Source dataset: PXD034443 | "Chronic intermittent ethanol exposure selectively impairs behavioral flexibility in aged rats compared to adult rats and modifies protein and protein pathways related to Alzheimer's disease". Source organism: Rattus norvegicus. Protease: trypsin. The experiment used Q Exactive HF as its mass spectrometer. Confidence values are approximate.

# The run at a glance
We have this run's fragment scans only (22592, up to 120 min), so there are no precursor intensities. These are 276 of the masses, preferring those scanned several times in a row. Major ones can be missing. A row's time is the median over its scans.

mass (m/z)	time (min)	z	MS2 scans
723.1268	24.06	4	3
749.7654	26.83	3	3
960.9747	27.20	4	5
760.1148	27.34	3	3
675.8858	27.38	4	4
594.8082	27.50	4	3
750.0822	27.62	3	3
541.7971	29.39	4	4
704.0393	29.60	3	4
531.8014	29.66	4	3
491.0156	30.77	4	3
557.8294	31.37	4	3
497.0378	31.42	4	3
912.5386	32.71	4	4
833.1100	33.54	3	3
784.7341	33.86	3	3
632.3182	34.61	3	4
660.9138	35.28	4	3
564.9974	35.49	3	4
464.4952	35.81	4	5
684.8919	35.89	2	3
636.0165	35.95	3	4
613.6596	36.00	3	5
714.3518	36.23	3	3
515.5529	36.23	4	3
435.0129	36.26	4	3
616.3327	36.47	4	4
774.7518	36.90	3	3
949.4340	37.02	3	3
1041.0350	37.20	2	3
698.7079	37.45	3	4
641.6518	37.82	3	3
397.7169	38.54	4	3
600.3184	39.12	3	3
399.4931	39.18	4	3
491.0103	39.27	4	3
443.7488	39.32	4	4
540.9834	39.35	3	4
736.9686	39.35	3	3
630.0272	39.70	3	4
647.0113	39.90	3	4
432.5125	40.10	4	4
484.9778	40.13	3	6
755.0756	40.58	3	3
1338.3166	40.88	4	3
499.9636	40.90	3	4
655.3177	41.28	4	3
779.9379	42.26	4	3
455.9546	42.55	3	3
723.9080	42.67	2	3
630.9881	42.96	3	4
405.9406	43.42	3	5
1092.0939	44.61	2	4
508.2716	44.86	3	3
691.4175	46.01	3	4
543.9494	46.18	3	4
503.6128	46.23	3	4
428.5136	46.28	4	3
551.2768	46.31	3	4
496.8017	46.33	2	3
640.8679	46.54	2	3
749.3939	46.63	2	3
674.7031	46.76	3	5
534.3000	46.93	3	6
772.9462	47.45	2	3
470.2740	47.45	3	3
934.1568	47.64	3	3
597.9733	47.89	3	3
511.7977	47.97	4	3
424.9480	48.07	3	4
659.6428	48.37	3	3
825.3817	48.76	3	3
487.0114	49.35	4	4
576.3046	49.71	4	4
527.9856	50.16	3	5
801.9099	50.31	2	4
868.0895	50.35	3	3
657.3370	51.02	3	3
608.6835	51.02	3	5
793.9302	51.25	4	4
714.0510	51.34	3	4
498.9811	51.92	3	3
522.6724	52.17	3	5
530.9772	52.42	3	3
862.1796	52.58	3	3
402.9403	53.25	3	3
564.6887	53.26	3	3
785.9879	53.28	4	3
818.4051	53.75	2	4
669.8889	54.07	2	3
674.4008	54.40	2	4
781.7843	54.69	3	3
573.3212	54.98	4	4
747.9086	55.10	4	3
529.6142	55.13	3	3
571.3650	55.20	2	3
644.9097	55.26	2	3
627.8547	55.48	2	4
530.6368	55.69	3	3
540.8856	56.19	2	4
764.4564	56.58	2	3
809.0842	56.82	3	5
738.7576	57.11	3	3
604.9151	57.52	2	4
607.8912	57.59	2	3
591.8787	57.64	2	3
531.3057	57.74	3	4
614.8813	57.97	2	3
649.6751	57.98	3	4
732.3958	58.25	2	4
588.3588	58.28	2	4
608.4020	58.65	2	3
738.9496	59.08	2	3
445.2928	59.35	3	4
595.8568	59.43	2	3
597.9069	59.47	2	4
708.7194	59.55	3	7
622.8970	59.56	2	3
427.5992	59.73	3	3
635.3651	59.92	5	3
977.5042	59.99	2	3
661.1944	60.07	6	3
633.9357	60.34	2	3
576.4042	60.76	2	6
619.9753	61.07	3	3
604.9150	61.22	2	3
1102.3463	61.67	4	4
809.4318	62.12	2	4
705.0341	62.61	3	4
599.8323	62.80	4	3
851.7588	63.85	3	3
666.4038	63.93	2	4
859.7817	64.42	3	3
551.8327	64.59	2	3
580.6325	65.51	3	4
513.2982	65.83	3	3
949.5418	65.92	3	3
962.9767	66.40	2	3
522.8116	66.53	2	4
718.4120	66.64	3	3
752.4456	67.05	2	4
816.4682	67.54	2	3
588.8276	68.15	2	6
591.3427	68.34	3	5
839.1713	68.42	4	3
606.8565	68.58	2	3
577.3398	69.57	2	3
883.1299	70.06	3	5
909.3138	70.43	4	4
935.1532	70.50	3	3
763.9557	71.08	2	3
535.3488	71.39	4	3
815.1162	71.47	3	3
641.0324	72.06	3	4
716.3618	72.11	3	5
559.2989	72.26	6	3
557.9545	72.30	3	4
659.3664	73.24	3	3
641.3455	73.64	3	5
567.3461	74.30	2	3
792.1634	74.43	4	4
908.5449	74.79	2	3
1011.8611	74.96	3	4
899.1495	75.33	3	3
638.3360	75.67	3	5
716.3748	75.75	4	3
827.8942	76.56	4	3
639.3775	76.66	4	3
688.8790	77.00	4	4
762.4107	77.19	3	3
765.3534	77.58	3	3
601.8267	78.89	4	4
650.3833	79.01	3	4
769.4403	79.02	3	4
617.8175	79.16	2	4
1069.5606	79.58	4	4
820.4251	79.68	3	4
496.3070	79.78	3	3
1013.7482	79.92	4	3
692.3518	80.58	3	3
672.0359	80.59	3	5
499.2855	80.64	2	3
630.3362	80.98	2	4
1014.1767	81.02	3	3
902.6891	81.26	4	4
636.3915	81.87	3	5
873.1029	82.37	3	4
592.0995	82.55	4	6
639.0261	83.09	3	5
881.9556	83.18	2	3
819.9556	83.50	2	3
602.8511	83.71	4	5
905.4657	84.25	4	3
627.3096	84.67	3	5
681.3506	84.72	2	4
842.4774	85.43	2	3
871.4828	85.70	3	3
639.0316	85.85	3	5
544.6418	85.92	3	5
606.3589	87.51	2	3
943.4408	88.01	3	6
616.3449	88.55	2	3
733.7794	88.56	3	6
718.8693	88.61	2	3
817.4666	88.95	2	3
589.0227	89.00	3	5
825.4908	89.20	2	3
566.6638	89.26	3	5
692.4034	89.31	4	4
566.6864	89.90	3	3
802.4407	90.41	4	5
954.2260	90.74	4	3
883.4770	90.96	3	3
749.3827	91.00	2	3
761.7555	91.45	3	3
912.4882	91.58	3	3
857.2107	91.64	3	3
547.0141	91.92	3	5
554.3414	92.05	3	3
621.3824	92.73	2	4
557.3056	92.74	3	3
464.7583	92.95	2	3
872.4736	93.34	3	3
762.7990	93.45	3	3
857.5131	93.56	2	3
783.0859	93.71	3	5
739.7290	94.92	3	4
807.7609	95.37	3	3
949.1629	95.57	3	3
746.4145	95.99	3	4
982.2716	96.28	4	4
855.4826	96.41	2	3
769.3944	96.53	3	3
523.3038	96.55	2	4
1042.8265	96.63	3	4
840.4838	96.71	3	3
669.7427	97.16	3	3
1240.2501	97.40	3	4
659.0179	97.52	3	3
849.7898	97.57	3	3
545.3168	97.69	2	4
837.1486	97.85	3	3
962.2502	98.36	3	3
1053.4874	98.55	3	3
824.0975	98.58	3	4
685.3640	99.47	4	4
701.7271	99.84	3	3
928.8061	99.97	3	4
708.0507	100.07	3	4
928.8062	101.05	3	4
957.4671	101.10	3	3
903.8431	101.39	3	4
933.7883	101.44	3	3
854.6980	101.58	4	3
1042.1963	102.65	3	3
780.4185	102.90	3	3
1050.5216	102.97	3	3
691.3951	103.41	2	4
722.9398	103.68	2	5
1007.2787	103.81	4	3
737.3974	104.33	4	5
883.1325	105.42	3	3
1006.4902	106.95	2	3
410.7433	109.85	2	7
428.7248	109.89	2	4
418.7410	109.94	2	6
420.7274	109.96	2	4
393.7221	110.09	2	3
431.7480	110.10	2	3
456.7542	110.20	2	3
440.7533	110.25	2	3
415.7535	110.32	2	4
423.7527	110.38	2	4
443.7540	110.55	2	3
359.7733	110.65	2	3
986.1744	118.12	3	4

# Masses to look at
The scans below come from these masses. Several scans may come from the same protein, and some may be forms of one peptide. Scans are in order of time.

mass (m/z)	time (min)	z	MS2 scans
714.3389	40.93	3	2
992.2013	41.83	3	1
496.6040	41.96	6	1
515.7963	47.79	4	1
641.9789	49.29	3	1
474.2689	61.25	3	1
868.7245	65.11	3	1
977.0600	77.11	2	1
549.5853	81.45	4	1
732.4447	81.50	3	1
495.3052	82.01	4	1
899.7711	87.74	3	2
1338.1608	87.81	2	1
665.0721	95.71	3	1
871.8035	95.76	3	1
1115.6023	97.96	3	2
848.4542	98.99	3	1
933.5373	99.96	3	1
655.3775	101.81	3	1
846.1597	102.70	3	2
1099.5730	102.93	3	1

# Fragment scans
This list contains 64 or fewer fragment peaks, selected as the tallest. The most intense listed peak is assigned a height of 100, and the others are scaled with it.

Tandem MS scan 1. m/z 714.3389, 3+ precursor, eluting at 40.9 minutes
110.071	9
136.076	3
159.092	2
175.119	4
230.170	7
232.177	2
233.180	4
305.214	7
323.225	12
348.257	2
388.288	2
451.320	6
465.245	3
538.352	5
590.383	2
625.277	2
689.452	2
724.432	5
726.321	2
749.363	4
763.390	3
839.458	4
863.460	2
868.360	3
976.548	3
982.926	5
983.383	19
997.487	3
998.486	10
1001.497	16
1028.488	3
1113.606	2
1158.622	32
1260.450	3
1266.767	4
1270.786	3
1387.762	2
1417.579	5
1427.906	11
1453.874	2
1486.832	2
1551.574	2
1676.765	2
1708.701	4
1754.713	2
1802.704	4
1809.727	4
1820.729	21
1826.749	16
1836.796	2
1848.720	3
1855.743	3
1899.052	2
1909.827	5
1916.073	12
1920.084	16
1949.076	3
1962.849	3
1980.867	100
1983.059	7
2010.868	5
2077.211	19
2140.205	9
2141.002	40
Assigned peaks:
m/z 2141.002: precursor
m/z 1158.622: y6
m/z 983.383: b6
m/z 305.214: whole tag
m/z 451.320: y1
m/z 538.352: y2
m/z 1417.579: b9
m/z 724.432: y3
m/z 839.458: y4
m/z 136.076: imm Y
m/z 465.245: b1
m/z 868.360: b5
m/z 625.277: b2
m/z 159.092: imm W
m/z 1676.765: y11
Possible identities:
#1 (tmtpro)-C(cam)C(cam)GGEDYRDWSK(tmtpro) | very strong, 99%
Protein: Tetraspanin (Tspan15, B0BN23)

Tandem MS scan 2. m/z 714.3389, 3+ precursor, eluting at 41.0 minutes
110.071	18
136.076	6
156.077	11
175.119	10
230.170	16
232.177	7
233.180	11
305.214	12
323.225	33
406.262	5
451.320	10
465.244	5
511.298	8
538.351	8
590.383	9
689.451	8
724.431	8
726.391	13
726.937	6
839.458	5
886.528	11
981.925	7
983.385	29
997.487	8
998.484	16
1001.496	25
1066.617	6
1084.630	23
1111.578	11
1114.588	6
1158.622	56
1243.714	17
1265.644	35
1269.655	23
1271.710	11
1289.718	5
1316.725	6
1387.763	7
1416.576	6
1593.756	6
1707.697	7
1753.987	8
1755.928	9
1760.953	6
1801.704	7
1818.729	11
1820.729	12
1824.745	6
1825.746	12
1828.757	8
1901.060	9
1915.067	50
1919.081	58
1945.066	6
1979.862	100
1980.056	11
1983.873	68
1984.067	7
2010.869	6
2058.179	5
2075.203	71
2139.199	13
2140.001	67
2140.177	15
Same precursor as scan 1 and at about the same time. The peaks in common include that scan's b1, b6, y1, y2, y3, y4 and y6.
Assigned peaks:
m/z 1158.622: y6
m/z 983.385: b6
m/z 305.214: whole tag
m/z 451.320: y1
m/z 538.351: y2
m/z 724.431: y3
m/z 136.076: imm Y
m/z 839.458: y4
m/z 465.244: b1
Possible identities:
#1 (tmtpro)-C(cam)C(cam)GGEDYRDWSK(tmtpro) | strong, 90%
Protein: Tetraspanin (Tspan15, B0BN23)

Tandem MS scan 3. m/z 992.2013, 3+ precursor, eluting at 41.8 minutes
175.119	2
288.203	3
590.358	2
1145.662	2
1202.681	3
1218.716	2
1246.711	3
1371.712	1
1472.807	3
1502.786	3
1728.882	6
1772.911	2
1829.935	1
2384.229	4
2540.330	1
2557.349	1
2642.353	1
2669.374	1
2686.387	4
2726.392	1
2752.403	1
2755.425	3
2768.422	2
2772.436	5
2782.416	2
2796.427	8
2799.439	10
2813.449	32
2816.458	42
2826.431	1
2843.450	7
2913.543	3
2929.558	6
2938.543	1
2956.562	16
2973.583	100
Assigned peaks:
m/z 1728.882: y12
m/z 1202.681: y7
m/z 1502.786: y10
m/z 1246.711: b8
m/z 288.203: y2
m/z 1472.807: b10
m/z 175.119: y1
m/z 590.358: b2
m/z 1772.911: b13
m/z 1145.662: b7
m/z 1218.716: a8
m/z 2669.374: b18-H2O
m/z 1829.935: y13
m/z 2540.330: b17-H2O
Possible identities:
#1 (tmtpro)-ERPPTFLTPEGNESHK(tmtpro)EELR | strong, 90%
Protein: Neuronal cell adhesion molecule (Nrcam, P97686)

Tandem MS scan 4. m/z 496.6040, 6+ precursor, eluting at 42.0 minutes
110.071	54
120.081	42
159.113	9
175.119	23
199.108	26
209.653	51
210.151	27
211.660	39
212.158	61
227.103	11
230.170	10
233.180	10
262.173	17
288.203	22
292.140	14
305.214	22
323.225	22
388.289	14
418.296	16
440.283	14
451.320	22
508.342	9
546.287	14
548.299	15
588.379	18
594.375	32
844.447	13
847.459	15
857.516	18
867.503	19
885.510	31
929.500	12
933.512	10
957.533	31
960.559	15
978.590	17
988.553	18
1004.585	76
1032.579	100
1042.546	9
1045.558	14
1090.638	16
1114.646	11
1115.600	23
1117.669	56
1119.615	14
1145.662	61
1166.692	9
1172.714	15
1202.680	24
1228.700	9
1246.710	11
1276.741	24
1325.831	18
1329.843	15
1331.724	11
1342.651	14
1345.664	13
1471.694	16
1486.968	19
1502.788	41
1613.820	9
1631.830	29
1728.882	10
Same neutral mass as scan 3, at another charge and at about the same time. Recurring here: that scan's b7, b8, y1, y2, y7, y10 and y12.
Assigned peaks:
m/z 1032.579: b6
m/z 1004.585: a6
m/z 1145.662: b7
m/z 1117.669: a7
m/z 110.071: imm H
m/z 120.081: imm F
m/z 1502.788: y10
m/z 885.510: b5
m/z 1631.830: y11
m/z 1202.680: y7
m/z 175.119: y1
m/z 305.214: whole tag
m/z 288.203: y2
m/z 867.503: b5-H2O
m/z 857.516: a5
m/z 978.590: y5
m/z 546.287: y4
m/z 1331.724: y8
m/z 1246.710: b8
m/z 1728.882: y12
m/z 1228.700: b8-H2O
m/z 1613.820: y11-H2O
Possible identities:
#1 (tmtpro)-ERPPTFLTPEGNESHK(tmtpro)EELR | very strong, 99%
Protein: Neuronal cell adhesion molecule (Nrcam, P97686)

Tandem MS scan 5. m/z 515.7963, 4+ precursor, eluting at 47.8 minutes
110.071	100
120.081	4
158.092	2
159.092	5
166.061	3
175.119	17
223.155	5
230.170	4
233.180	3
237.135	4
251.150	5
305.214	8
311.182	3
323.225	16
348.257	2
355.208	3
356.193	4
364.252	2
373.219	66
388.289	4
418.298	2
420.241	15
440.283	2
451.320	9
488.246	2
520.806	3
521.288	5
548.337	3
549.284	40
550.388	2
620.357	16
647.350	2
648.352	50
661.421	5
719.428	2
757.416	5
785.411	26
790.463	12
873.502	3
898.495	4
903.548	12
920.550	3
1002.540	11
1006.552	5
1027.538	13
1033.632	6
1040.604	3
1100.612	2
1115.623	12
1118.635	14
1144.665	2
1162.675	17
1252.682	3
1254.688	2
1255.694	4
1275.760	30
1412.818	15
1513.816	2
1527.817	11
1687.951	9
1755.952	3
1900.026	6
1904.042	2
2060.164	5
Assigned peaks:
m/z 110.071: imm H
m/z 373.219: y3
m/z 648.352: b3
m/z 549.284: b2
m/z 1275.760: y8
m/z 785.411: b4
m/z 175.119: y1
m/z 1162.675: y7
m/z 620.357: a3
m/z 1412.818: y9
m/z 420.241: b1
m/z 1027.538: b6
m/z 790.463: internal EIK(tmtpro)D
m/z 1687.951: b9
m/z 305.214: whole tag
m/z 1033.632: y6
m/z 2060.164: precursor
m/z 757.416: a4
m/z 251.150: internal HL
m/z 521.288: a2
m/z 223.155: internal HL-CO
m/z 661.421: internal IK(tmtpro)D
m/z 356.193: y3-NH3
m/z 898.495: b5
m/z 237.135: internal VH
m/z 548.337: internal K(tmtpro)D
m/z 920.550: y5
m/z 355.208: y3-H2O
m/z 1144.665: y7-H2O
m/z 158.092: y1-NH3
m/z 488.246: y4
Possible identities:
#1 (tmtpro)-N(deam)EVHLEIK(tmtpro)DPTR | very strong, 99%
Protein: Neuronal cell adhesion molecule (Nrcam, P97686)

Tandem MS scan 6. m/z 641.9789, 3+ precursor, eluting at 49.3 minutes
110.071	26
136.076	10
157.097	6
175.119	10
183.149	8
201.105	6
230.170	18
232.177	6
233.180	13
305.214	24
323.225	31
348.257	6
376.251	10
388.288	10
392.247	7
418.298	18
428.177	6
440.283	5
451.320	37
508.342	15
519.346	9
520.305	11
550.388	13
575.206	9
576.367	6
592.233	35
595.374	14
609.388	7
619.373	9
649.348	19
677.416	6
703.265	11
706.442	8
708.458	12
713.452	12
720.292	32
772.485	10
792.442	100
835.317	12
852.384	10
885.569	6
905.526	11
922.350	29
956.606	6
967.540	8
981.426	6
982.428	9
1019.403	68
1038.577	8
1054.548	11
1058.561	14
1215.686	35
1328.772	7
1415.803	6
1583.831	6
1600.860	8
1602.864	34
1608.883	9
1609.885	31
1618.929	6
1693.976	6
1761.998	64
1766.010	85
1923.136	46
Assigned peaks:
m/z 792.442: b5
m/z 1019.403: y8
m/z 592.233: y4
m/z 720.292: y5
m/z 922.350: y7
m/z 305.214: whole tag
m/z 418.298: b1
m/z 835.317: y6
m/z 703.265: y5-NH3
m/z 905.526: b6
m/z 175.119: y1
m/z 519.346: b2
m/z 575.206: y4-NH3
m/z 576.367: b3
m/z 428.177: internal PSDQ
m/z 677.416: b4
Possible identities:
#1 (tmtpro)-LTGTDIPSDQPC(cam)C(cam)R | very strong, 99%
Protein: Endophilin-A3 (Sh3gl3, O35180)

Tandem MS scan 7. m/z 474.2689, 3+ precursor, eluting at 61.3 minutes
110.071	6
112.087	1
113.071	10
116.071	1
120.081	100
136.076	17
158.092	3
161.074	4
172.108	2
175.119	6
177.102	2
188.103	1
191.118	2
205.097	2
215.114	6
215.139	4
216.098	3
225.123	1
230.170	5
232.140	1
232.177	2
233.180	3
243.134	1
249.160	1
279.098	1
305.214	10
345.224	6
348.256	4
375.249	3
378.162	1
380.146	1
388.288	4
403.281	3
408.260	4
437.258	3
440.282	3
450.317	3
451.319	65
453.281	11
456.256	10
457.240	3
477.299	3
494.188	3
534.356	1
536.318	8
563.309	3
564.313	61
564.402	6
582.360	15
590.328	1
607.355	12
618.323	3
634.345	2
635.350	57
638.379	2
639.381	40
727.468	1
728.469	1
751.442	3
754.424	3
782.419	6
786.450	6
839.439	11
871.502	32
Assigned peaks:
m/z 120.081: imm F
m/z 451.319: y1
m/z 564.313: b2
m/z 635.350: b3
m/z 639.381: y3
m/z 582.360: y2
m/z 607.355: a3
m/z 839.439: b5
m/z 305.214: whole tag
m/z 536.318: a2
m/z 786.450: y4
m/z 782.419: b4
m/z 408.260: a1
m/z 618.323: b3-NH3
m/z 754.424: a4
m/z 205.097: internal FG
m/z 177.102: internal FG-CO
Possible identities:
#1 (tmtpro)-MQAFGMK(tmtpro) | very strong, 99%
Protein: D-3-phosphoglycerate dehydrogenase (Phgdh, O08651)

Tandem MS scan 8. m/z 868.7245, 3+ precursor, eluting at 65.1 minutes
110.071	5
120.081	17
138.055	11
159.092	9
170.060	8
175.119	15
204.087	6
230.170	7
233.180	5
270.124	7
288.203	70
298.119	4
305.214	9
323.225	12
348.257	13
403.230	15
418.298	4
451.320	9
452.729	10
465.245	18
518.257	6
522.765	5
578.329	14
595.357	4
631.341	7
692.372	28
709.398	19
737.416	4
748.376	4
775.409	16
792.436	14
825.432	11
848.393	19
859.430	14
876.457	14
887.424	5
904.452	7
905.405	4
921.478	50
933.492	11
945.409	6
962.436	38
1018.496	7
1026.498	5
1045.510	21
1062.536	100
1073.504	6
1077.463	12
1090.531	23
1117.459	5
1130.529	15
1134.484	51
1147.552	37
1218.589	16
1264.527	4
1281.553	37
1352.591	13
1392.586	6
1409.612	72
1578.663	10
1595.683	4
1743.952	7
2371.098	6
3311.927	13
Assigned peaks: none made
Possible identities: none found

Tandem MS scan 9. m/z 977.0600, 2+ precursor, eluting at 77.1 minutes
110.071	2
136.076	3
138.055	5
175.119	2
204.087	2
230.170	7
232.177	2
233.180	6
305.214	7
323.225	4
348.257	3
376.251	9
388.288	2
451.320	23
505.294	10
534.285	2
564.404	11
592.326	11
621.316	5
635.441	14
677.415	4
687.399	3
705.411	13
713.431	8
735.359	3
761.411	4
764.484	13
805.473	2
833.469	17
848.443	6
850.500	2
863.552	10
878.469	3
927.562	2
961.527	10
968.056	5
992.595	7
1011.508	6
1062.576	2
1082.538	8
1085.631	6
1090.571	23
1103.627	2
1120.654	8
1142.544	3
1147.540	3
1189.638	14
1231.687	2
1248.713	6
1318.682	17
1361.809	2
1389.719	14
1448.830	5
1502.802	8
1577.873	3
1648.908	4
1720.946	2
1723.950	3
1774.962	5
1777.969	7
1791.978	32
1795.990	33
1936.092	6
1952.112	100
Assigned peaks:
m/z 451.320: y1
m/z 1090.571: b7
m/z 833.469: b5
m/z 1318.682: b9
m/z 1389.719: b10
m/z 1189.638: b8
m/z 635.441: y3
m/z 764.484: y4
m/z 705.411: b4
m/z 592.326: b3
m/z 564.404: y2
m/z 961.527: b6
m/z 863.552: y5
m/z 505.294: b2
m/z 376.251: b1
m/z 1502.802: b11
m/z 1120.654: y7
m/z 305.214: whole tag
m/z 992.595: y6
m/z 1248.713: y8
m/z 968.056: precursor-H2O 2+
m/z 1448.830: y10
m/z 677.415: a4
m/z 348.257: a1
m/z 1577.873: y11
m/z 687.399: b4-H2O
m/z 1062.576: a7
m/z 805.473: a5
m/z 1231.687: y8-NH3
m/z 1103.627: y7-NH3
Possible identities:
#1 (tmtpro)-AESLQQEVEALK(tmtpro) | very strong, 99%
Protein: Dynactin subunit 1 (Dctn1, P28023)

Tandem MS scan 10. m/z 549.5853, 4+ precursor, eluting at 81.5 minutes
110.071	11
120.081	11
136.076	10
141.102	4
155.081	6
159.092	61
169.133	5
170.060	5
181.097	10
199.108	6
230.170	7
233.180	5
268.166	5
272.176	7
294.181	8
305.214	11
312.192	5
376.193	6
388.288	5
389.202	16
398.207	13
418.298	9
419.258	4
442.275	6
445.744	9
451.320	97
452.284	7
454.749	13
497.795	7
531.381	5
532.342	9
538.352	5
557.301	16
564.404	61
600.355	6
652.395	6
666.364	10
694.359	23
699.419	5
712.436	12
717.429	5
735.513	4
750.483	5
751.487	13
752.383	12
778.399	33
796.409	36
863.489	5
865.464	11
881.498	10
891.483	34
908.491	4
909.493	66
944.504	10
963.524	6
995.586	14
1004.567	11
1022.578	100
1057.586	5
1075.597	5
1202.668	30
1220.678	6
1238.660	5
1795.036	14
Assigned peaks:
m/z 451.320: y1
m/z 159.092: imm W
m/z 564.404: y2
m/z 694.359: b3
m/z 557.301: b2
m/z 389.202: b4-H2O 2+
m/z 454.749: b5 2+
m/z 398.207: b4 2+
m/z 751.487: y10 2+
m/z 110.071: imm H
m/z 305.214: whole tag
m/z 666.364: a3
m/z 445.744: b5-H2O 2+
m/z 294.181: internal IPT-H2O
m/z 442.275: b1
m/z 312.192: internal IPT
m/z 750.483: y3
m/z 908.491: b5
Possible identities:
#1 (tmtpro)-HDHTLIPTILWLK(tmtpro) | very strong, 99%
Protein: Neuronal cell adhesion molecule (Nrcam, P97686)

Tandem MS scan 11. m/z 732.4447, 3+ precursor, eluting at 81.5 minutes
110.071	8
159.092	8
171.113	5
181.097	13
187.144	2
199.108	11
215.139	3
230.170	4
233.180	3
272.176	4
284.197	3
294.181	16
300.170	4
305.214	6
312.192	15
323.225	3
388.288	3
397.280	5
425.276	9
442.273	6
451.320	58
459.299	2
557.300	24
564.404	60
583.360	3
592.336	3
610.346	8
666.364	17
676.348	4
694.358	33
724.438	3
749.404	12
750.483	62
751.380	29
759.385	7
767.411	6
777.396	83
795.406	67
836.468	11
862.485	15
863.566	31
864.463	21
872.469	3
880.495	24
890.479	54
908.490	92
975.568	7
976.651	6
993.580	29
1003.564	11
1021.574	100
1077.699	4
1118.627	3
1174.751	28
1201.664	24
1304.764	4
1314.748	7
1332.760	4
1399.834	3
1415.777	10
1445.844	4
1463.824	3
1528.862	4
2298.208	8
The same neutral mass as scan 10, at another charge and at about the same time. The peaks in common include scan 10's b1, b2, b3, b5, y1, y2 and y3.
Assigned peaks:
m/z 1021.574: b6
m/z 908.490: b5
m/z 777.396: b4-H2O
m/z 795.406: b4
m/z 750.483: y3
m/z 564.404: y2
m/z 451.320: y1
m/z 890.479: b5-H2O
m/z 694.358: b3
m/z 863.566: y4
m/z 993.580: a6
m/z 1174.751: y7
m/z 557.300: b2
m/z 880.495: a5
m/z 1201.664: b8-H2O
m/z 666.364: a3
m/z 294.181: internal IPT-H2O
m/z 312.192: internal IPT
m/z 181.097: internal PT-H2O
m/z 1003.564: b6-H2O
m/z 199.108: internal PT
m/z 425.276: internal TLIP
m/z 110.071: imm H
m/z 159.092: imm W
m/z 610.346: b8 2+
m/z 1314.748: b9-H2O
m/z 976.651: y5
m/z 767.411: a4
m/z 442.273: b1
m/z 305.214: whole tag
m/z 171.113: internal PT-CO
m/z 1332.760: b9
m/z 1077.699: y6
m/z 1304.764: a9
m/z 676.348: b3-H2O
m/z 1445.844: b10
m/z 272.176: internal LW-CO
m/z 300.170: internal LW
m/z 215.139: internal TL
m/z 1118.627: b7
m/z 724.438: internal PTILWL
m/z 187.144: internal TL-CO
Possible identities:
#1 (tmtpro)-HDHTLIPTILWLK(tmtpro) | very strong, 99%
Protein: Neuronal cell adhesion molecule (Nrcam, P97686)

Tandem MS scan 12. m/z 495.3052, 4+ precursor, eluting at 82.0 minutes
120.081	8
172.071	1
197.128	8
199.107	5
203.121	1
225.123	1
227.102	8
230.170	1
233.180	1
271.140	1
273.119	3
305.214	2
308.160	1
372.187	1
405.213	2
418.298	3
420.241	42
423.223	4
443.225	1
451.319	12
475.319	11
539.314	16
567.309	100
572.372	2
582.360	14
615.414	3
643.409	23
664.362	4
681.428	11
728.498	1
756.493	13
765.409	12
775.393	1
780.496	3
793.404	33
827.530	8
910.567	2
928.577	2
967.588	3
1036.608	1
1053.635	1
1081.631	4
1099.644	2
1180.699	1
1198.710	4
Assigned peaks:
m/z 643.409: b4
m/z 582.360: y2
m/z 756.493: b5
m/z 451.319: y1
m/z 475.319: b2
m/z 681.428: y3
m/z 827.530: b6
m/z 1081.631: b9-H2O
m/z 1198.710: b10
m/z 967.588: b8-H2O
m/z 615.414: a4
m/z 418.298: b1
m/z 780.496: y4
m/z 273.119: internal TGN
m/z 928.577: b7
m/z 572.372: b3
m/z 1099.644: b9
m/z 305.214: whole tag
m/z 910.567: b7-H2O
m/z 372.187: internal TGNV
m/z 1180.699: b10-H2O
m/z 728.498: a5
m/z 271.140: internal GNV
Possible identities:
#1 (tmtpro)-LGPALATGNVVVMK(tmtpro) | very strong, 99%
Protein: Aldehyde dehydrogenase, mitochondrial (Aldh2, P11884)

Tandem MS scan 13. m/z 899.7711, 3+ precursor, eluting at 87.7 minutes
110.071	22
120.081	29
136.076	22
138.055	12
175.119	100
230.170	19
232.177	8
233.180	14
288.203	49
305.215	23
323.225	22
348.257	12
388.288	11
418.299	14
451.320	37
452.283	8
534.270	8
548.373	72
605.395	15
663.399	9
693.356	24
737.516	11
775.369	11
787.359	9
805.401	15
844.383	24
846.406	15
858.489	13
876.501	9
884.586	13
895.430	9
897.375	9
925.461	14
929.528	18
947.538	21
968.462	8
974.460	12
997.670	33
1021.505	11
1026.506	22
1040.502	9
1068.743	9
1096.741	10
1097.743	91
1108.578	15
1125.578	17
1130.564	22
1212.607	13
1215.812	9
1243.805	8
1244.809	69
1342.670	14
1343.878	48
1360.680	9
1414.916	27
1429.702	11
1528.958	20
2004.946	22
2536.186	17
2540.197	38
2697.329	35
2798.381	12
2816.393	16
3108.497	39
Assigned peaks:
m/z 451.320: y1
m/z 693.356: b3
m/z 305.215: whole tag
m/z 2004.946: y14
m/z 136.076: imm Y
m/z 1108.578: y7
m/z 418.299: b1
m/z 663.399: y3-NH3
Possible identities:
#1 (tmtpro)-IC(cam)DPYAWLEDPDSEQTK(tmtpro) plus a sodium ion in place of a proton (+21.982 Da), site not determined | weak, 40%
Protein: Prolyl endopeptidase (Prep, O70196), if the peptide is right

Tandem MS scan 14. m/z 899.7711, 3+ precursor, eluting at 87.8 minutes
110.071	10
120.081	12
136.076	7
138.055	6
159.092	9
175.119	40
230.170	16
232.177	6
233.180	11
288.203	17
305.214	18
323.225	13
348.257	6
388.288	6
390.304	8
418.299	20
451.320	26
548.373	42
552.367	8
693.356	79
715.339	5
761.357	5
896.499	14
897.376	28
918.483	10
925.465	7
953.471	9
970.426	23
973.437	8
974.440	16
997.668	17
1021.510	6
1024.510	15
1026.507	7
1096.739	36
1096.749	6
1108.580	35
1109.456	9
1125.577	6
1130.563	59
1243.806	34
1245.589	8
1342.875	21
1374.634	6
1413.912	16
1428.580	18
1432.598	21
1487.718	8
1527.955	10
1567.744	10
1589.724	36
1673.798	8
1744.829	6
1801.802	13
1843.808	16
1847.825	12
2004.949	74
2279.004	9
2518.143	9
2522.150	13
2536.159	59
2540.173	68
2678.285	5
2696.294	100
Assigned peaks:
m/z 693.356: b3
m/z 2004.949: y14
m/z 1589.724: b10
m/z 1108.580: y7
m/z 451.320: y1
m/z 418.299: b1
m/z 305.214: whole tag
m/z 1024.510: b6
m/z 896.499: y5
m/z 1801.802: b12
m/z 953.471: b5
m/z 159.092: imm W
m/z 1673.798: y11
m/z 1487.718: y10
m/z 552.367: y2
m/z 390.304: a1
m/z 1245.589: y8
m/z 136.076: imm Y
m/z 1374.634: y9
m/z 1744.829: y12
Possible identities:
#1 (tmtpro)-IC(cam)DPYAWLEDPDSEQTK(tmtpro) + a sodium ion in place of a proton (+21.982 Da) (site open) | strong, 90%
Protein: Prolyl endopeptidase (Prep, O70196)

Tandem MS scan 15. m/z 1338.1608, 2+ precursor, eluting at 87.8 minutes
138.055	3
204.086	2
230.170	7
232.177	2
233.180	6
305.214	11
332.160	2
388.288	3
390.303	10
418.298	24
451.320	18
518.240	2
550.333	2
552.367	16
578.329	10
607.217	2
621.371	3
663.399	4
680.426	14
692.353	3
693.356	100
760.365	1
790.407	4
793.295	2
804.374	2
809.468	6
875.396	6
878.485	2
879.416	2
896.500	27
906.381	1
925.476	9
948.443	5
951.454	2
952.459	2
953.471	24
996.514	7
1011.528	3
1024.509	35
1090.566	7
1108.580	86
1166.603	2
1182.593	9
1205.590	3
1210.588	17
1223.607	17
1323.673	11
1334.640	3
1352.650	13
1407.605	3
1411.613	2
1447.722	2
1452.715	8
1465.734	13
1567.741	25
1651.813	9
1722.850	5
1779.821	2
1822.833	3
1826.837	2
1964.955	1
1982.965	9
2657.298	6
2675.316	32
Compared with scan 14, the neutral mass is about 21.98 Da lighter. Recurring here: that scan's b1, b3, b5, b6, y1, y2, y5 and y7. Shifted by that mass: scan 14's b10 to 1567.741, b12 to 1779.821, y8 to 1223.607, y9 to 1352.650, y10 to 1465.734.
Assigned peaks:
m/z 693.356: b3
m/z 1108.580: y7
m/z 1024.509: b6
m/z 2675.316: precursor
m/z 896.500: y5
m/z 1567.741: b10
m/z 953.471: b5
m/z 418.298: b1
m/z 451.320: y1
m/z 1210.588: b7
m/z 1223.607: y8
m/z 552.367: y2
m/z 680.426: y3
m/z 1465.734: y10
m/z 1352.650: y9
m/z 1323.673: b8
m/z 305.214: whole tag
m/z 390.303: a1
m/z 578.329: b2
m/z 1651.813: y11
m/z 925.476: a5
m/z 1182.593: a7
m/z 1982.965: y14
m/z 1452.715: b9
m/z 1090.566: y7-H2O
m/z 996.514: a6
m/z 809.468: y4
m/z 1722.850: y12
m/z 663.399: y3-NH3
m/z 790.407: b4
m/z 1205.590: y8-H2O
m/z 1334.640: y9-H2O
m/z 1011.528: y6
m/z 878.485: y5-H2O
m/z 332.160: internal PYA
m/z 1779.821: b12
m/z 550.333: a2
m/z 518.240: internal PYAW
m/z 1447.722: y10-H2O
m/z 1964.955: y14-H2O
m/z 760.365: internal PYAWLE
Possible identities:
#1 (tmtpro)-IC(cam)DPYAWLEDPDSEQTK(tmtpro) | very strong, 99%
Protein: Prolyl endopeptidase (Prep, O70196)

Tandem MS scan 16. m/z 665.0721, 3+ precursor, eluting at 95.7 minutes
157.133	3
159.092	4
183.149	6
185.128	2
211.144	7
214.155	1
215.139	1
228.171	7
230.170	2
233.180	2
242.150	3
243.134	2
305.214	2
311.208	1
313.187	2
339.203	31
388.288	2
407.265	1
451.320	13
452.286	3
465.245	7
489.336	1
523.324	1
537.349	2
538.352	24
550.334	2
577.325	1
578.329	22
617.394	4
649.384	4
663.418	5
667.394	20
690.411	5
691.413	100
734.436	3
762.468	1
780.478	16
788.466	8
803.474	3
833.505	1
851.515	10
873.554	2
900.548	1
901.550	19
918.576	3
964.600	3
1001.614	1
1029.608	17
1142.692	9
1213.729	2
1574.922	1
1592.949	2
Assigned peaks:
m/z 691.413: b3
m/z 339.203: internal PLQ
m/z 538.352: y2
m/z 578.329: b2
m/z 667.394: y3
m/z 901.550: b5
m/z 1029.608: b6
m/z 780.478: y4
m/z 451.320: y1
m/z 851.515: y5
m/z 1142.692: b7
m/z 788.466: b4
m/z 211.144: internal LP
m/z 465.245: b1
m/z 183.149: internal LP-CO
m/z 663.418: a3
m/z 649.384: y3-H2O
m/z 964.600: y6
m/z 452.286: internal LPLQ
m/z 242.150: internal LQ
m/z 157.133: internal LA-CO
m/z 305.214: whole tag
m/z 185.128: internal LA
m/z 550.334: a2
m/z 873.554: a5
m/z 1213.729: b8
m/z 313.187: internal QLA
m/z 243.134: internal LE
m/z 214.155: internal LQ-CO
m/z 523.324: internal PLQLA
m/z 215.139: internal LE-CO
m/z 762.468: y4-H2O
m/z 1001.614: a6
m/z 833.505: y5-H2O
Possible identities:
#1 (tmtpro)-C(cam)LLPLQLALESK(tmtpro) | very strong, 99%
Protein: ARFGEF family member 3 (Arfgef3, A0A8I5ZMK5)

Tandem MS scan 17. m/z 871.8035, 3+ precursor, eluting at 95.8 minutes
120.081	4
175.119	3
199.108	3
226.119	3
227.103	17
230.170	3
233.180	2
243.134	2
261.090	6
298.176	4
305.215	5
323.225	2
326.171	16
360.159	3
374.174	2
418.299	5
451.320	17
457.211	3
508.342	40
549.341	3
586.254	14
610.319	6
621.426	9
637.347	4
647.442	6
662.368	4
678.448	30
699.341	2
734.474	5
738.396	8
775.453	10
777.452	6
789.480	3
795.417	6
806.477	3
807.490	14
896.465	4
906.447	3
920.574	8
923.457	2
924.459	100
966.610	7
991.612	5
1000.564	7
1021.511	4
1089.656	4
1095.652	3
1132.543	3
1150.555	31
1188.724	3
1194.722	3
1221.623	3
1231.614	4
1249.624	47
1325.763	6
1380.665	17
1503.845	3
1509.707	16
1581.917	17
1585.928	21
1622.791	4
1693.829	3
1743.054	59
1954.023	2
Assigned peaks:
m/z 924.459: b7
m/z 1249.624: b10
m/z 508.342: y2
m/z 1150.555: b9
m/z 678.448: y4
m/z 227.103: internal EP
m/z 451.320: y1
m/z 1380.665: b11
m/z 1509.707: b12
m/z 326.171: internal PEV
m/z 586.254: internal PEVME
m/z 807.490: y5
m/z 621.426: y3
m/z 920.574: y6
m/z 738.396: b5
m/z 795.417: b6
m/z 261.090: internal ME
m/z 305.215: whole tag
m/z 991.612: y7
m/z 637.347: b4
m/z 1622.791: b13
m/z 1021.511: b8
m/z 896.465: a7
m/z 1231.614: b10-H2O
m/z 199.108: internal EP-CO
m/z 906.447: b7-H2O
m/z 789.480: y5-H2O
m/z 1132.543: b9-H2O
m/z 457.211: internal PEVM
m/z 1693.829: b14
m/z 360.159: internal EVM
m/z 1221.623: a10
m/z 374.174: internal MEL
m/z 699.341: internal PEVMEL
m/z 243.134: internal EL
Possible identities:
#1 (tmtpro)-GSTSTGEPEVMELALEGLGK(tmtpro) | very strong, 99%
Protein: Nucleolar protein 6 (Nol6, A0A0G2QC27)

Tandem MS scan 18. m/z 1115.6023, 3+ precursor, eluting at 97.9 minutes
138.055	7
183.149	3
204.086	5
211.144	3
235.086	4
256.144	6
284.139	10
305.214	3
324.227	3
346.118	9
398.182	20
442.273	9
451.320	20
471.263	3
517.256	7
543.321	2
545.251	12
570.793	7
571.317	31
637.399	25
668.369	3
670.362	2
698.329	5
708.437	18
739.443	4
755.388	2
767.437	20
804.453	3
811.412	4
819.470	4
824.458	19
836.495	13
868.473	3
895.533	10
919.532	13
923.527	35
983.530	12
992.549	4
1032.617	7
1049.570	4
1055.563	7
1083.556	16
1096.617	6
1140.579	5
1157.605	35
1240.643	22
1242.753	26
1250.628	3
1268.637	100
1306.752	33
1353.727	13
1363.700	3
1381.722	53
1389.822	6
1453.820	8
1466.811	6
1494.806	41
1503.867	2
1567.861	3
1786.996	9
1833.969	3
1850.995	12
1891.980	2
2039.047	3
Assigned peaks:
m/z 1268.637: b9
m/z 1381.722: b10
m/z 1494.806: b11
m/z 923.527: b6
m/z 1306.752: y8
m/z 571.317: b2
m/z 1242.753: y8-CH4SO
m/z 637.399: y2
m/z 1240.643: a9
m/z 451.320: y1
m/z 767.437: b4
m/z 398.182: internal PWN
m/z 824.458: b5
m/z 708.437: y3
m/z 1083.556: b7
m/z 836.495: y4
m/z 1353.727: a10
m/z 919.532: y5-CH4SO
m/z 1850.995: y12
m/z 983.530: y5
m/z 545.251: internal PWNF
m/z 284.139: internal PW
m/z 895.533: a6
m/z 1786.996: y12-CH4SO
m/z 442.273: b1
m/z 346.118: internal C(cam)GQ
m/z 1453.820: y9
m/z 1032.617: y6-CH4SO
m/z 570.793: b8 2+
m/z 1055.563: a7
m/z 1096.617: y6
m/z 1466.811: a11
m/z 1389.822: y9-CH4SO
m/z 256.144: internal PW-CO
m/z 1140.579: b8
m/z 739.443: a4
m/z 819.470: y4-NH3
m/z 668.369: b3
m/z 211.144: internal IP
m/z 1363.700: b10-H2O
m/z 305.214: whole tag
m/z 324.227: internal IIP
m/z 183.149: internal IP-CO
m/z 1567.861: y10
m/z 1833.969: y12-NH3
m/z 1250.628: b9-H2O
m/z 471.263: internal PLLM(ox)
m/z 2039.047: b15
m/z 1503.867: y10-CH4SO
m/z 670.362: internal PLLM(ox)QA
m/z 543.321: a2
m/z 755.388: internal PWNFPL
m/z 1891.980: b14
Possible identities:
#1 (tmtpro)-HEPVGVC(cam)GQIIPWNFPLLM(ox)QAWK(tmtpro) | very strong, 99%
Protein: Aldehyde dehydrogenase, mitochondrial (Aldh2, P11884)

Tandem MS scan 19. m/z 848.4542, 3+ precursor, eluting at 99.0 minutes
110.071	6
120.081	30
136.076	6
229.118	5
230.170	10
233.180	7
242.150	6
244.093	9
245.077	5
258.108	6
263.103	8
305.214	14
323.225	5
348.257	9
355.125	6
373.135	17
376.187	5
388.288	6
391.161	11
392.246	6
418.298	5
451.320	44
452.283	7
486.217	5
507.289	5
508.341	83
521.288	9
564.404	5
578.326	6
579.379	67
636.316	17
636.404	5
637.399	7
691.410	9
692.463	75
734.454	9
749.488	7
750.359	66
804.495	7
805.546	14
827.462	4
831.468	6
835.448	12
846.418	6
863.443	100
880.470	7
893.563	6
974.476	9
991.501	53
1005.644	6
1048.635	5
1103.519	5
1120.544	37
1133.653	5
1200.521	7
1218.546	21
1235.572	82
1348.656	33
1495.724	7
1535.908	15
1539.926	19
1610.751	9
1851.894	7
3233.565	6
Assigned peaks:
m/z 863.443: b5
m/z 508.341: y2
m/z 1235.572: b8
m/z 692.463: y4
m/z 579.379: y3
m/z 750.359: b4
m/z 991.501: b6
m/z 451.320: y1
m/z 1120.544: b7
m/z 1348.656: b9
m/z 120.081: imm F
m/z 1218.546: b8-NH3
m/z 636.316: b3
m/z 373.135: internal QED
m/z 805.546: y5
m/z 305.214: whole tag
m/z 835.448: a5
m/z 391.161: internal FDQ
m/z 974.476: b6-NH3
m/z 521.288: b2
m/z 244.093: internal DQ
m/z 1610.751: b11
m/z 263.103: internal FD
m/z 1851.894: b13
m/z 1495.724: b10
m/z 242.150: internal LQ
m/z 392.246: b1
m/z 355.125: internal QED-H2O
m/z 846.418: b5-NH3
m/z 258.108: internal QE
m/z 1048.635: y7
m/z 376.187: internal DLF
m/z 486.217: internal LQED
m/z 1103.519: b7-NH3
m/z 245.077: internal EN(deam)
m/z 229.118: internal DL
Possible identities:
#1 (tmtpro)-SEN(deam)NLQEDLFDQILAGK(tmtpro) | very strong, 98%
Protein: Serine/threonine-protein kinase DCLK2 (Dclk2, Q5MPA9)

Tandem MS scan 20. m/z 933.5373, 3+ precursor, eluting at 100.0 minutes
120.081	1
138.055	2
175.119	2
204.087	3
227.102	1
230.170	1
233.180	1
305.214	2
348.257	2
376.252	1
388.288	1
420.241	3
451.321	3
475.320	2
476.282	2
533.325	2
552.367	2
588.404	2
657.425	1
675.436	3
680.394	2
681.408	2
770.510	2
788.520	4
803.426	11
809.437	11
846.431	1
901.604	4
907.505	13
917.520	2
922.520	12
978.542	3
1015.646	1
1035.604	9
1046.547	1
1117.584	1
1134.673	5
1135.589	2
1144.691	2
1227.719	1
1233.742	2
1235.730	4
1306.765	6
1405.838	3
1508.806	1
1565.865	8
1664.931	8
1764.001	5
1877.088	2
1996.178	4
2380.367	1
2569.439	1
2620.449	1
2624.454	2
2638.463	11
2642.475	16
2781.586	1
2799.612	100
Assigned peaks:
m/z 922.520: b5
m/z 809.437: b4
m/z 803.426: y7
m/z 1035.604: b6
m/z 1565.865: y11
m/z 1664.931: y12
m/z 1306.765: y9
m/z 1134.673: b7
m/z 1764.001: y13
m/z 1235.730: y8
m/z 1996.178: b12
m/z 420.241: b1
m/z 1405.838: y10
m/z 1877.088: y14
m/z 1233.742: b8
m/z 533.325: b2
m/z 175.119: y1
m/z 680.394: b3
m/z 305.214: whole tag
m/z 476.282: y4
m/z 120.081: imm F
Possible identities:
#1 (tmtpro)-DLFELLVVC(cam)VAK(tmtpro)PTETISR | very strong, 99%
Protein: ARFGEF family member 3 (Arfgef3, A0A8I5ZMK5)

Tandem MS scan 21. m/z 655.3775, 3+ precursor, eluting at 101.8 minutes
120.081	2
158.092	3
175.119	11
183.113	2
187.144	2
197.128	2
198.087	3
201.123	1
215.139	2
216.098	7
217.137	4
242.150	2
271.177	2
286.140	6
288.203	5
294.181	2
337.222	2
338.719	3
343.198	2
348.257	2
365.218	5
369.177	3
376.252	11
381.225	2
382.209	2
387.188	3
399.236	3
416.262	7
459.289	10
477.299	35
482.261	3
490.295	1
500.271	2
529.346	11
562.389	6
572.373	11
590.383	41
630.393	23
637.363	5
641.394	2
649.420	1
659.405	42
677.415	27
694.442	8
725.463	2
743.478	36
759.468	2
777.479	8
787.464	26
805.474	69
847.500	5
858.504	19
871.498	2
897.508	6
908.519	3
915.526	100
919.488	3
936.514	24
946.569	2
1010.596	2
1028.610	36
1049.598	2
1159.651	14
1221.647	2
Assigned peaks:
m/z 915.526: y8
m/z 805.474: b5
m/z 659.405: b4-H2O
m/z 590.383: b3
m/z 1028.610: y9
m/z 743.478: y6
m/z 477.299: b2
m/z 677.415: b4
m/z 787.464: b5-H2O
m/z 936.514: b6
m/z 630.393: y5
m/z 858.504: y7
m/z 1159.651: y10
m/z 529.346: y4
m/z 572.373: b3-H2O
m/z 376.252: b1
m/z 175.119: y1
m/z 459.289: b2-H2O
m/z 777.479: a5
m/z 216.098: internal SQ
m/z 416.262: y3
m/z 897.508: y8-H2O
m/z 286.140: internal LGD
m/z 562.389: a3
m/z 288.203: y2
m/z 198.087: internal SQ-H2O
m/z 158.092: y1-NH3
m/z 908.519: a6
m/z 919.488: b6-NH3
m/z 387.188: internal GDLT
m/z 399.236: y3-NH3
m/z 242.150: internal LQ
m/z 1010.596: y9-H2O
m/z 215.139: internal TL
m/z 271.177: y2-NH3
m/z 1049.598: b7
m/z 725.463: y6-H2O
m/z 348.257: a1
m/z 183.113: internal LS-H2O
m/z 187.144: internal TL-CO
m/z 1221.647: b9
m/z 197.128: internal TL-H2O
m/z 343.198: internal TLQ
m/z 649.420: a4
m/z 201.123: internal LS
Possible identities:
#1 (tmtpro)-ATLSQMLGDLTLQLR | very strong, 99%
Protein: ARFGEF family member 3 (Arfgef3, A0A8I5ZMK5)

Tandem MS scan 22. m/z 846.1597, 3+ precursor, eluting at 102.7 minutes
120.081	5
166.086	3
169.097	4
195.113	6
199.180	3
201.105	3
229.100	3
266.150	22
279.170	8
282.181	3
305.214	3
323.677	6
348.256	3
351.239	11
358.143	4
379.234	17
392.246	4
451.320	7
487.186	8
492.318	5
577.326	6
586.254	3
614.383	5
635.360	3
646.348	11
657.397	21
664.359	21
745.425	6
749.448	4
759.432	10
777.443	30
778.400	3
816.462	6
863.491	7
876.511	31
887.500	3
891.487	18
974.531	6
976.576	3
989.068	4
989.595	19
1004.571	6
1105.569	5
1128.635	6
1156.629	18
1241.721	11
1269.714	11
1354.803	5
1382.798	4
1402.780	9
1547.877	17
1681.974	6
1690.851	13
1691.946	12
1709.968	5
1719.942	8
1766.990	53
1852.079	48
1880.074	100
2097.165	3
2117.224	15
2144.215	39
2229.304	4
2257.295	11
Assigned peaks:
m/z 1880.074: b15
m/z 1766.990: b14
m/z 1852.079: a15
m/z 876.511: b6
m/z 777.443: b5
m/z 266.150: internal PPA
m/z 657.397: y6
m/z 664.359: b4
m/z 989.595: b7
m/z 379.234: internal LPPA
m/z 1547.877: y14
m/z 1691.946: b13-H2O
m/z 646.348: b4-H2O
m/z 759.432: b5-H2O
m/z 1402.780: b10
m/z 279.170: y2
m/z 1681.974: a13
m/z 577.326: b3
m/z 195.113: internal PP
m/z 492.318: internal PPAII
m/z 1709.968: b13
m/z 120.081: imm F
m/z 989.068: b16 2+
m/z 749.448: a5
m/z 169.097: internal PA
m/z 392.246: b1
m/z 282.181: internal PAI
m/z 166.086: y1
m/z 305.214: whole tag
Possible identities:
#1 (tmtpro)-SGQSLVLPC(cam)RPPIGLPPAIIF | very strong, 99%
Protein: Neuronal cell adhesion molecule (Nrcam, P97686)

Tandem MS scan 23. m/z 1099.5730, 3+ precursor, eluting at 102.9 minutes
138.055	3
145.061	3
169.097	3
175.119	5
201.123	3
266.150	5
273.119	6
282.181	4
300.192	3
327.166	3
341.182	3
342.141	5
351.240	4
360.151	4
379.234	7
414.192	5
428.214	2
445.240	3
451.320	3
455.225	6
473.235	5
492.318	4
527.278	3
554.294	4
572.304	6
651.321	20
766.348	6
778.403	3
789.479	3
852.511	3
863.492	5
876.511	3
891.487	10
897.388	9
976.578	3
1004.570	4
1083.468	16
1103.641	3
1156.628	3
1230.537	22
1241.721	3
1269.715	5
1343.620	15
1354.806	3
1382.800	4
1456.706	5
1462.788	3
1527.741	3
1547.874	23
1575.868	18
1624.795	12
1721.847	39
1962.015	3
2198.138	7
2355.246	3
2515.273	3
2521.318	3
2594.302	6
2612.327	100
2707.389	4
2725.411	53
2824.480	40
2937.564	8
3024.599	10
Assigned peaks:
m/z 2612.327: y22
m/z 2725.411: y23
m/z 2824.480: y24
m/z 1721.847: y14
m/z 1547.874: a15
m/z 1230.537: y9
m/z 651.321: y5
m/z 1575.868: b15
m/z 1083.468: y8
m/z 1343.620: y10
m/z 1624.795: y13
m/z 3024.599: y26
m/z 897.388: y7
m/z 2937.564: y25
m/z 379.234: internal LPPA
m/z 273.119: b3
m/z 455.225: b5-H2O
m/z 2594.302: y22-H2O
m/z 766.348: y6
m/z 572.304: b6
m/z 266.150: internal PPA
m/z 473.235: b5
m/z 1456.706: y11
m/z 342.141: b4-H2O
m/z 175.119: y1
m/z 414.192: internal PC(cam)R
m/z 282.181: internal PAI
m/z 360.151: b4
m/z 554.294: b6-H2O
m/z 492.318: internal PPAII
m/z 2707.389: y23-H2O
m/z 201.123: internal SL
m/z 300.192: internal SLV
m/z 445.240: a5
m/z 1527.741: y12
m/z 1462.788: b14
m/z 2515.273: y21
m/z 169.097: internal PA
m/z 145.061: b2
m/z 2355.246: y20
m/z 527.278: internal LPC(cam)R
Possible identities:
#1 SGQSLVLPC(cam)RPPIGLPPAIIFWMDNSFQR | very strong, 99%
Protein: Neuronal cell adhesion molecule (Nrcam, P97686)

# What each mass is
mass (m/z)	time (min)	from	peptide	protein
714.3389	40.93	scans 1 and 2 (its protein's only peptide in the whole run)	(tmtpro)-C(cam)C(cam)GGEDYRDWSK(tmtpro)	Tspan15 (rests on one peptide)
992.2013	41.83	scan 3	(tmtpro)-ERPPTFLTPEGNESHK(tmtpro)EELR	Nrcam
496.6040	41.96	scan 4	(tmtpro)-ERPPTFLTPEGNESHK(tmtpro)EELR	Nrcam
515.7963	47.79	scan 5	(tmtpro)-N(deam)EVHLEIK(tmtpro)DPTR	Nrcam
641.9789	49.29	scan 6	(tmtpro)-LTGTDIPSDQPC(cam)C(cam)R	Sh3gl3
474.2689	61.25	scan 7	(tmtpro)-MQAFGMK(tmtpro)	Phgdh
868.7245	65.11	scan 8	unlabelled	-
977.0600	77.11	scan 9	(tmtpro)-AESLQQEVEALK(tmtpro)	Dctn1
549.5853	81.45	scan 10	(tmtpro)-HDHTLIPTILWLK(tmtpro)	Nrcam
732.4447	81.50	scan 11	(tmtpro)-HDHTLIPTILWLK(tmtpro)	Nrcam
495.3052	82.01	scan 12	(tmtpro)-LGPALATGNVVVMK(tmtpro)	Aldh2
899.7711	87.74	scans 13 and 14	(tmtpro)-IC(cam)DPYAWLEDPDSEQTK(tmtpro) with a sodium ion in place of a proton (+21.982 Da) (unlocalised)	Prep
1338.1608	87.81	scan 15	(tmtpro)-IC(cam)DPYAWLEDPDSEQTK(tmtpro)	Prep
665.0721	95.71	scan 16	(tmtpro)-C(cam)LLPLQLALESK(tmtpro)	Arfgef3
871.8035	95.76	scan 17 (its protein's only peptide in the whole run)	(tmtpro)-GSTSTGEPEVMELALEGLGK(tmtpro)	Nol6 (rests on one peptide)
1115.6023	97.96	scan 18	(tmtpro)-HEPVGVC(cam)GQIIPWNFPLLM(ox)QAWK(tmtpro)	Aldh2
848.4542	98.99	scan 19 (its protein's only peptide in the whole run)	(tmtpro)-SEN(deam)NLQEDLFDQILAGK(tmtpro)	Dclk2 (rests on one peptide)
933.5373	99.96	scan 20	(tmtpro)-DLFELLVVC(cam)VAK(tmtpro)PTETISR	Arfgef3
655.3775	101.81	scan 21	(tmtpro)-ATLSQMLGDLTLQLR	Arfgef3
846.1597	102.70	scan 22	(tmtpro)-SGQSLVLPC(cam)RPPIGLPPAIIF	Nrcam
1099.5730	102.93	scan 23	SGQSLVLPC(cam)RPPIGLPPAIIFWMDNSFQR	Nrcam

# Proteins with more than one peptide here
- Scans 3, 4, 5, 10, 11, 22 and 23: 5 peptides of Neuronal cell adhesion molecule (Nrcam, P97686). These scans cover residues 159-187, 265-284, 536-547 and 571-583 of its 1214 residues.
- Scans 12 and 18: 2 peptides of Aldehyde dehydrogenase, mitochondrial (Aldh2, P11884). These scans cover residues 175-211 of its 519 residues.
- Scans 16, 20 and 21: 3 peptides of ARFGEF family member 3 (Arfgef3, A0A8I5ZMK5). These scans cover residues 49-60, 161-175 and 1560-1578 of its 2171 residues.